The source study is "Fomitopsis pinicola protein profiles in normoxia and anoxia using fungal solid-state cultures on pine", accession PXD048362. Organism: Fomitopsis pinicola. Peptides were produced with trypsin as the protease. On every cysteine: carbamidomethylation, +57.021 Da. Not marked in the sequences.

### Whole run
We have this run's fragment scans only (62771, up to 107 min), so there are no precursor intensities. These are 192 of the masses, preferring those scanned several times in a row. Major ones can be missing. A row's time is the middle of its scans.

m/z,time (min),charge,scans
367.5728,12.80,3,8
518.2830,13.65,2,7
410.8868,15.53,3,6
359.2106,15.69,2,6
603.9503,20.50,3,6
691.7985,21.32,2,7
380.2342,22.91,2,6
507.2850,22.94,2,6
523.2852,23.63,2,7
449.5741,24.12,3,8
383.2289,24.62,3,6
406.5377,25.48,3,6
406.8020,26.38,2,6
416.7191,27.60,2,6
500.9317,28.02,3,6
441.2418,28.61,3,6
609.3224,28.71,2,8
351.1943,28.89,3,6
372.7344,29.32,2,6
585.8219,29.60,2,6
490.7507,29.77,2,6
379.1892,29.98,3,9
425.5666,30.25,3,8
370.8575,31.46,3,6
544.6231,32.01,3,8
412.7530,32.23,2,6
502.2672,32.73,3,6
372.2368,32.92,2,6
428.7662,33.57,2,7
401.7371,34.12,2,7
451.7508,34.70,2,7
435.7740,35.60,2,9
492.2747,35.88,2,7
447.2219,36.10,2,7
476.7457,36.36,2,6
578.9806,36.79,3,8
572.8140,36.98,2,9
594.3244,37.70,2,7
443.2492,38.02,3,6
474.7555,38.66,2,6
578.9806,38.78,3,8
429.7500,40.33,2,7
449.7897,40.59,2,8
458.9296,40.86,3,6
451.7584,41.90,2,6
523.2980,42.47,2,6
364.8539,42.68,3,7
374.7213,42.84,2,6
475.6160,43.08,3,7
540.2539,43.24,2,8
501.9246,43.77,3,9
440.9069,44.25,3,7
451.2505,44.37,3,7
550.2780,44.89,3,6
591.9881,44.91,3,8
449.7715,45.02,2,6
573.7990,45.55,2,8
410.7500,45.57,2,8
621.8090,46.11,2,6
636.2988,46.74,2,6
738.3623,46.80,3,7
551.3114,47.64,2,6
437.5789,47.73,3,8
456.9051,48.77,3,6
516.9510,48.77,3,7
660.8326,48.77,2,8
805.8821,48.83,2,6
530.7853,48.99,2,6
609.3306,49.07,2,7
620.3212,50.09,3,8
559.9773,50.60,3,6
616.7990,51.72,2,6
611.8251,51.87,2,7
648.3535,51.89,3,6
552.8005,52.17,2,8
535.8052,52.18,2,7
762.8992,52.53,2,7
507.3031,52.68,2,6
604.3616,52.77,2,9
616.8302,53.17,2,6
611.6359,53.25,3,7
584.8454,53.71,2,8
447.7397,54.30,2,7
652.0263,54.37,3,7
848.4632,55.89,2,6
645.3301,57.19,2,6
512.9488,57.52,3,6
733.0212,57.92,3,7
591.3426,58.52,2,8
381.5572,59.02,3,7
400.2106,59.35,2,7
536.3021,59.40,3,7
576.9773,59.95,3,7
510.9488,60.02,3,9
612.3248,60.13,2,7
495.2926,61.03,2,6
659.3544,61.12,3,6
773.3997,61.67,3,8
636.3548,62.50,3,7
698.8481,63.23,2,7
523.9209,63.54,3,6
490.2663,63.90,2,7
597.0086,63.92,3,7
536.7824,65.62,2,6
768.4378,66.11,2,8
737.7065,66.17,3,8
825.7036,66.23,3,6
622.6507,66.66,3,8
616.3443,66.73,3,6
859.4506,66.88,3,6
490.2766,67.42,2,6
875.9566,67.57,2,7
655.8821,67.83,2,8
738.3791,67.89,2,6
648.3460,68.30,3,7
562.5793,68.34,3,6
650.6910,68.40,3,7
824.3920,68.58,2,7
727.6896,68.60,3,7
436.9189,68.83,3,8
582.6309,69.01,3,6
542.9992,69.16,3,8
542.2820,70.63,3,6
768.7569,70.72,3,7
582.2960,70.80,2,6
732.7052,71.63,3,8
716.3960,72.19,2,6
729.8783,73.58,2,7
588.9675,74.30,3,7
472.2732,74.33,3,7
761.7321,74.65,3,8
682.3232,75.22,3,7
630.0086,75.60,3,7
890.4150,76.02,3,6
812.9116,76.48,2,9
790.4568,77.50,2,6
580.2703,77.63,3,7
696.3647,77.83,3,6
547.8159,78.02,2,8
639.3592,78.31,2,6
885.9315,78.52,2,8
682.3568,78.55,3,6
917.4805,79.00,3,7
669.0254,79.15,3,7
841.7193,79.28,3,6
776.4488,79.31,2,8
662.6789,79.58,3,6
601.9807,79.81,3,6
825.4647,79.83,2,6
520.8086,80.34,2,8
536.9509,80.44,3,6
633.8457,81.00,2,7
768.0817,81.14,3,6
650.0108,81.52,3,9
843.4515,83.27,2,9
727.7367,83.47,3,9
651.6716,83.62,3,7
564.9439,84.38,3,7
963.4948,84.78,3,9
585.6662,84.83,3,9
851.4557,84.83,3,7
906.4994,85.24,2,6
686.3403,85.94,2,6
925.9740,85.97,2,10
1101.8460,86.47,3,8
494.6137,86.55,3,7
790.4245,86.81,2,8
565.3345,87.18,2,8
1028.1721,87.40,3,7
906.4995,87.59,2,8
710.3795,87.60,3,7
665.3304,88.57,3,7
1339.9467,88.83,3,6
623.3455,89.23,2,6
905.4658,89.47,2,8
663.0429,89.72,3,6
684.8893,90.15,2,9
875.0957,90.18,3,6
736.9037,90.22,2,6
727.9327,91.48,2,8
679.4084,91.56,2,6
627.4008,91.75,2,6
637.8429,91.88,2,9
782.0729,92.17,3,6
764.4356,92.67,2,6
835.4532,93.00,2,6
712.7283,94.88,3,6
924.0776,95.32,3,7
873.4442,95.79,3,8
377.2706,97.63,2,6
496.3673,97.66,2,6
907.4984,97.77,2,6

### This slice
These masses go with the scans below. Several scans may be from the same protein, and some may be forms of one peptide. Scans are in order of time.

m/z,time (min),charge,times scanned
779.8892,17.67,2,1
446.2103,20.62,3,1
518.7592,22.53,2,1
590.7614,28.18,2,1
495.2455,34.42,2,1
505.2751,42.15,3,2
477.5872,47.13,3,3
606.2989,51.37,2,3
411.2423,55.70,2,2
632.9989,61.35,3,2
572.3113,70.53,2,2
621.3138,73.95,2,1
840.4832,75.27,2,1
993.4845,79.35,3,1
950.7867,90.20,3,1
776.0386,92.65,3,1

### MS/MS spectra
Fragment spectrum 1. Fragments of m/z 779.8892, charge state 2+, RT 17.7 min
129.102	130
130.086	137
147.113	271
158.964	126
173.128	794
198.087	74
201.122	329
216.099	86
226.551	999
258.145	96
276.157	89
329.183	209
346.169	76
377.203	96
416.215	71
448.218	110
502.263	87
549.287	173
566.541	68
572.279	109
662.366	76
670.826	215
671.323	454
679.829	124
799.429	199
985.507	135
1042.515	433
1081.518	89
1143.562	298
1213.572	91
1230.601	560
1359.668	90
Best match: SLQSTGGEHLATTEK (prob. 99%)
Peak assignments: y1 (147.113) | y2 (276.157) | y3 (377.203) | y5 (549.287) | y6 (662.366) | y7 (799.429) | y9 (985.507) | y10 (1042.515) | y11 (1143.562) | y11(2+) (572.279) | y12 (1230.601) | y13(2+) (679.829) | b2 (201.122) | b3 (329.183) | b4 (416.215) | b11 (1081.518) | y1-18 (129.102) | y1-17 (130.086) | y2-18 (258.145) | y12-17 (1213.572) | y13-18(2+) (670.826) | y13-17(2+) (671.323) | a2 (173.128) | QS-18 internal (198.087) | QS internal (216.099)

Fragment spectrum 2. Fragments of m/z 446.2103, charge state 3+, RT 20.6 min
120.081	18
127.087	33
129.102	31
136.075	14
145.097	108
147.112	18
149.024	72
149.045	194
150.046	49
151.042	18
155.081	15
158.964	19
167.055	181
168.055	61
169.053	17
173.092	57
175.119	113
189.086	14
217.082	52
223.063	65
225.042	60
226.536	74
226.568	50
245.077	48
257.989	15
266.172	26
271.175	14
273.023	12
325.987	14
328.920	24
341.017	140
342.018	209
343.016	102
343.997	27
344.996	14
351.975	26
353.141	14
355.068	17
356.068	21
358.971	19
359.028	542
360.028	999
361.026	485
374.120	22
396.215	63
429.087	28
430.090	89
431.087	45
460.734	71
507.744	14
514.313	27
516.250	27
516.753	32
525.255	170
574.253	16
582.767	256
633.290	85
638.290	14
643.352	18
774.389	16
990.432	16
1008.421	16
Best match: ATDEEMESLRR (prob. 99%)
Peak assignments: y1 (175.119) | y4(2+) (266.172) | y6(2+) (396.215) | y7(2+) (460.734) | y8(2+) (525.255) | y9(2+) (582.767) | y10(2+) (633.290) | b2 (173.092) | y4-17 (514.313) | y5-17 (643.352) | y6-17 (774.389) | y8-18(2+) (516.250) | y9-17(2+) (574.253) | b2-18 (155.081) | a2 (145.097) | DEE internal (374.120) | y8-18(2+) M+1 (516.753)

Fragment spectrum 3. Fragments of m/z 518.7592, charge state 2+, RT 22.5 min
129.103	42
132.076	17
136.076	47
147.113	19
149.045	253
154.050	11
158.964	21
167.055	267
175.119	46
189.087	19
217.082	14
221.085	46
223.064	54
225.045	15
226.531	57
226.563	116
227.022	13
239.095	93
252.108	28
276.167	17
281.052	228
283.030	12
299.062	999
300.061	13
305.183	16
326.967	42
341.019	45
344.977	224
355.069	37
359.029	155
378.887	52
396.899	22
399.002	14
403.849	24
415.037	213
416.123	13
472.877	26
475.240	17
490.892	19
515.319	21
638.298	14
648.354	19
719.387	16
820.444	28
Best match: SETCVLATR (prob. 80%) or none of these (prob. 20%)
Peak assignments: y1 (175.119) | y2 (276.167) | y6 (719.387) | y8(2+) (475.240) | b2 (217.082) | a2 (189.087)

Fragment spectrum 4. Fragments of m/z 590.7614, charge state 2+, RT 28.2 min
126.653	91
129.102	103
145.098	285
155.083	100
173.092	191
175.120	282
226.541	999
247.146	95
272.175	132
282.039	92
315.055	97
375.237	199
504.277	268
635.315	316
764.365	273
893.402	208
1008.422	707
Best match: ATDEEMESLR (prob. 99%)
Peak assignments: y1 (175.120) | y3 (375.237) | y4 (504.277) | y5 (635.315) | y6 (764.365) | y7 (893.402) | y8 (1008.422) | b2 (173.092) | b2-18 (155.083) | a2 (145.098)

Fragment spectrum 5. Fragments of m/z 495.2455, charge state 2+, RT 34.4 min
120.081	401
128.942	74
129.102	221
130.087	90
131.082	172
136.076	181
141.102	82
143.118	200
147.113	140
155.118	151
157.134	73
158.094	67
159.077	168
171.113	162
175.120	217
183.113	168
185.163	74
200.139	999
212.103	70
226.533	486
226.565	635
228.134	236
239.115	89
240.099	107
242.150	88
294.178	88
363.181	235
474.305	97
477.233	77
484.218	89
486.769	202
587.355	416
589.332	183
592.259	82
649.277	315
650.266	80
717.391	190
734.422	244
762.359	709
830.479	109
Best match: NILGNDMGR (prob. 90%)
Peak assignments: y1 (175.120) | y3 (363.181) | y5 (592.259) | y6 (649.277) | y7 (762.359) | b2 (228.134) | y1-17 (158.094) | a2 (200.139)
Probable co-eluting peptide: SALQDVVTR, charge 2, m/z 494.78; its peaks: b2 (159.077) | y4 (474.305) | y5 (589.332) | y6 (717.391) | y7 (830.479)

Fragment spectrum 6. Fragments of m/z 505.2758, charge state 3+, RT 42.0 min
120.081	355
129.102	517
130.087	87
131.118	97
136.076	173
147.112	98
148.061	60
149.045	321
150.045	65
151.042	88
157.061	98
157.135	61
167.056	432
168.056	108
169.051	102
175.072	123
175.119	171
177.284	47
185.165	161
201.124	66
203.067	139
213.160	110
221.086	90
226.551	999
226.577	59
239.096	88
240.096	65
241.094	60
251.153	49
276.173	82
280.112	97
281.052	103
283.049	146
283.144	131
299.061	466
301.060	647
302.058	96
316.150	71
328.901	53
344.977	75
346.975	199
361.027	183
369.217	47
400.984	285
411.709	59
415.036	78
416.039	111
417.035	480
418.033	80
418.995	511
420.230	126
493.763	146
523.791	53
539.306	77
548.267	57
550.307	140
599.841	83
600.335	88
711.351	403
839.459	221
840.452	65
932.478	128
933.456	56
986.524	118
Best match: SDLVIFKGDLNHR (prob. 99%)
Peak assignments: y1 (175.119) | y4 (539.306) | y6 (711.351) | y7 (839.459) | y7(2+) (420.230) | y8 (986.524) | y8(2+) (493.763) | y9(2+) (550.307) | y10(2+) (599.841) | b2 (203.067) | b3 (316.150) | a2 (175.072) | F immonium (120.081)

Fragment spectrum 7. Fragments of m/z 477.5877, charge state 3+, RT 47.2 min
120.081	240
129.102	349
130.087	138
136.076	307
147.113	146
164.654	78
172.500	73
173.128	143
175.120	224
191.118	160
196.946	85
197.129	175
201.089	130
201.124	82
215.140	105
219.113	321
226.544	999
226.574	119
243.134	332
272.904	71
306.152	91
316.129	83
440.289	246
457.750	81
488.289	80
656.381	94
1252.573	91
Best match: no confident match

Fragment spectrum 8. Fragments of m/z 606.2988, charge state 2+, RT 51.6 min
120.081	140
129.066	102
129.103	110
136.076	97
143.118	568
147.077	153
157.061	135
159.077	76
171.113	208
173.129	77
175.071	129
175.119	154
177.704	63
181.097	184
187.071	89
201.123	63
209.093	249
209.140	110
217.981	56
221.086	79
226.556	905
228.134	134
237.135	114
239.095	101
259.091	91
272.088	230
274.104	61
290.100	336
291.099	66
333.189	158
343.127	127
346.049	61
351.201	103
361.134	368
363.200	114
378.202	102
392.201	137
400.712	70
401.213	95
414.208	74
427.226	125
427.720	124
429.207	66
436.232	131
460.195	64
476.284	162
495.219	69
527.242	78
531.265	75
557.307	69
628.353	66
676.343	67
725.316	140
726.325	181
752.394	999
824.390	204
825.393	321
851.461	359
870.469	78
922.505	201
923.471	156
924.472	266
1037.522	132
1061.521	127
Best match: SSDAVFELSTR (prob. 99%)
Peak assignments: y1 (175.119) | y3 (363.200) | y4 (476.284) | y6 (752.394) | y7 (851.461) | y8 (922.505) | y9 (1037.522) | b2 (175.071) | b3 (290.100) | b4 (361.134) | b5 (460.195) | b2-18 (157.061) | b3-18 (272.088) | b4-18 (343.127) | a2 (147.077) | SDA internal (274.104) | F immonium (120.081)

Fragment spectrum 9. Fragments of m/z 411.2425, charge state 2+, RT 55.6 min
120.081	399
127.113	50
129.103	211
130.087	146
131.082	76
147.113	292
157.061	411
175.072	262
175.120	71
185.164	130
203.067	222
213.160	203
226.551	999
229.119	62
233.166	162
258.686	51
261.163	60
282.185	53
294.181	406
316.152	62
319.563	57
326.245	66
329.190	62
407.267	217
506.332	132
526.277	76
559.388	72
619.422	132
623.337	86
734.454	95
Against scan 6, this peptide measures about 692.34 Da lighter. The peaks in common include that scan's b2 and b3. Shifted by that mass: scan 6's y8 to 294.181 (y2 here).
Best match: SDLVIFK (prob. 99%)
Peak assignments: y1 (147.113) | y2 (294.181) | y3 (407.267) | y4 (506.332) | y5 (619.422) | y6 (734.454) | b2 (203.067) | b3 (316.152) | y1-18 (129.103) | y1-17 (130.087) | a2 (175.072) | LV-28 internal (185.164) | LV internal (213.160) | DL internal (229.119) | LVI internal (326.245) | F immonium (120.081)

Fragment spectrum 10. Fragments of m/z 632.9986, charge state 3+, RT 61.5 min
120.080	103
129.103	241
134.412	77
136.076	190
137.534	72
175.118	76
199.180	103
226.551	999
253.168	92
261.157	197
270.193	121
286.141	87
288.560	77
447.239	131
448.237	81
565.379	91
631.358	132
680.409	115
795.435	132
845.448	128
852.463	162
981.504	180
Best match: LRPVVDDGEADVALWNK (prob. 99%)
Peak assignments: y2 (261.157) | y3 (447.239) | y5 (631.358) | y7 (845.448) | b2 (270.193) | b5 (565.379) | b6 (680.409) | b7 (795.435) | b8 (852.463) | b9 (981.504) | y1-18 (129.103) | b2-17 (253.168) | b3-18(2+) (175.118) | ADV internal (286.141)

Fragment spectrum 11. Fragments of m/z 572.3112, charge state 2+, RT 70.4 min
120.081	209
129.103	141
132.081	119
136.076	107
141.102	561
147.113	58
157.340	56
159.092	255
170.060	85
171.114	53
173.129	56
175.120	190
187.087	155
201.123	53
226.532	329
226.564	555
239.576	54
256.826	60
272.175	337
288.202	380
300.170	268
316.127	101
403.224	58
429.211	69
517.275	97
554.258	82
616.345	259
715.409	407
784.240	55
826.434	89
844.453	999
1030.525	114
Best match: LWEVVNN[Deamidated]LR (prob. 98%)
Peak assignments: y1 (175.120) | y2 (288.202) | y3 (403.224) | y4 (517.275) | y5 (616.345) | y6 (715.409) | y7 (844.453) | y8 (1030.525) | b2 (300.170) | b3 (429.211) | y7-18 (826.434) | a2 (272.175) | WE internal (316.127) | W immonium (159.092)

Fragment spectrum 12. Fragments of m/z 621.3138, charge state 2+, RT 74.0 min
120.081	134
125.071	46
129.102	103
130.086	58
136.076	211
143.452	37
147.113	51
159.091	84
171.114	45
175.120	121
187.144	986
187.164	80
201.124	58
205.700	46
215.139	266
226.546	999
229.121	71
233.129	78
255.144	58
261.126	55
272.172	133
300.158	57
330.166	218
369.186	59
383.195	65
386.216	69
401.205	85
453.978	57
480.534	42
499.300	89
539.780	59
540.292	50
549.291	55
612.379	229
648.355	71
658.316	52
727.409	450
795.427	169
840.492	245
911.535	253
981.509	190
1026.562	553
Best match: YPWFVSDVTK (prob. 99%)
Peak assignments: y1 (147.113) | y5 (549.291) | y6 (648.355) | y7 (795.427) | y8 (981.509) | y9(2+) (539.780) | b2 (261.126) | y1-18 (129.102) | y1-17 (130.086) | a2 (233.129) | F immonium (120.081) | Y immonium (136.076) | W immonium (159.091)
Probable co-eluting peptide: TLDAIDLINPR, charge 2, m/z 620.85; its peaks: y1 (175.120) | b2 (215.139) | y2 (272.172) | b3 (330.166) | y3 (386.216) | b4 (401.205) | y4 (499.300) | y6 (727.409) | y7 (840.492) | y8 (911.535) | y9 (1026.562)

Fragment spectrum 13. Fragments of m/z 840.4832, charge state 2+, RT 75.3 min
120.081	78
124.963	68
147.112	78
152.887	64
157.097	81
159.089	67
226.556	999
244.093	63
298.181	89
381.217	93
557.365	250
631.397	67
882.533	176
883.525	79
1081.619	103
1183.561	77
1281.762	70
Best match: SPLTSIAQPDIPVTIK (prob. 90%)
Peak assignments: y1 (147.112) | y5 (557.365) | y8 (882.533) | y10 (1081.619) | y12 (1281.762) | b3 (298.181) | b4-18 (381.217) | a2 (157.097)

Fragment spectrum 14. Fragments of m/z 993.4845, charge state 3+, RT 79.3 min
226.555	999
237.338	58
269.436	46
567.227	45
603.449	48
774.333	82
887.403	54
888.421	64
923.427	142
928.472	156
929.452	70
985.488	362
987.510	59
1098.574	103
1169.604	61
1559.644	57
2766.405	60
Best match: KLTYDCAAPPSTEFDIAIGPMASAAGAPR (prob. 60%) or none of these (prob. 40%)
Peak assignments: y10 (928.472) | y11 (985.488) | y12 (1098.574) | y13 (1169.604) | b8 (923.427)

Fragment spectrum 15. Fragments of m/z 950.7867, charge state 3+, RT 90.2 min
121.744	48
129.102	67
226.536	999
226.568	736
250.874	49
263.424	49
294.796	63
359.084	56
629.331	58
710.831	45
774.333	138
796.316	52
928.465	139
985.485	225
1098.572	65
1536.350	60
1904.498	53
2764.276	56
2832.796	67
Best match: LTYDCAAPPSTEFDIAIGPMASAAGAPR (prob. 60%) or none of these (prob. 40%)
Peak assignments: y7 (629.331) | y10 (928.465) | y11 (985.485) | y12 (1098.572)

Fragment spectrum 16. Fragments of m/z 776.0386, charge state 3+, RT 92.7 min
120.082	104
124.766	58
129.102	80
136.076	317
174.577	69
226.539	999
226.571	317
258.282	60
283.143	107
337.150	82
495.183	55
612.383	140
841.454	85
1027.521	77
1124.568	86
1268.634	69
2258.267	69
Best match: YFQGKDFMNAPWLFAEAYK (prob. 60%) or none of these (prob. 40%)
Peak assignments: y7 (841.454) | y8 (1027.521) | y9 (1124.568) | y1-18 (129.102) | a2 (283.143) | F immonium (120.082) | Y immonium (136.076)

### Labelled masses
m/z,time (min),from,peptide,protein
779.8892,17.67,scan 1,SLQSTGGEHLATTEK,Sugar phosphate phosphatase (S8EET3)
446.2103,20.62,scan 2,ATDEEMESLRR,Sugar phosphate phosphatase (S8EET3)
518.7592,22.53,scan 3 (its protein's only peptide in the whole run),SETCVLATR (uncertain),"Uncharacterized protein (A0A165MP63), if the peptide is right (rests on one peptide)"
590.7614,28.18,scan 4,ATDEEMESLR,Sugar phosphate phosphatase (S8EET3)
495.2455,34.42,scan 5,NILGNDMGR,Sugar phosphate phosphatase (S8EET3)
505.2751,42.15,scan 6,SDLVIFKGDLNHR,Sugar phosphate phosphatase (S8EET3)
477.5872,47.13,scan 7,not assigned,-
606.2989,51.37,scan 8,SSDAVFELSTR,Sugar phosphate phosphatase (S8EET3)
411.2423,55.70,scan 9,SDLVIFK,Sugar phosphate phosphatase (S8EET3)
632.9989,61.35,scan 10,LRPVVDDGEADVALWNK,Sugar phosphate phosphatase (S8EET3)
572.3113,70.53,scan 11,LWEVVNN[Deamidated]LR,Sugar phosphate phosphatase (S8EET3)
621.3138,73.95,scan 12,YPWFVSDVTK,Sugar phosphate phosphatase (S8EET3)
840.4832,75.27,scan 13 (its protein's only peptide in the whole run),SPLTSIAQPDIPVTIK,SEC7 domain-containing protein (S8EJQ0) (rests on one peptide)
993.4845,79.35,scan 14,KLTYDCAAPPSTEFDIAIGPMASAAGAPR (uncertain),"Sugar phosphate phosphatase (S8EET3), if the peptide is right"
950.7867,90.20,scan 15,LTYDCAAPPSTEFDIAIGPMASAAGAPR (uncertain),"Sugar phosphate phosphatase (S8EET3), if the peptide is right"
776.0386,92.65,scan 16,YFQGKDFMNAPWLFAEAYK (uncertain),"Sugar phosphate phosphatase (S8EET3), if the peptide is right"

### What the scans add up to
- Scans 1, 2, 4, 5, 6, 8, 9, 10, 11 and 12: 10 peptides of Sugar phosphate phosphatase (FOMPIDRAFT_1116265, S8EET3, Fomitopsis schrenkii). These scans cover residues 103-119, 173-183, 235-267, 311-320, 339-349 and 394-406 of its 491 residues. Scans 14, 15 and 16 may belong here too.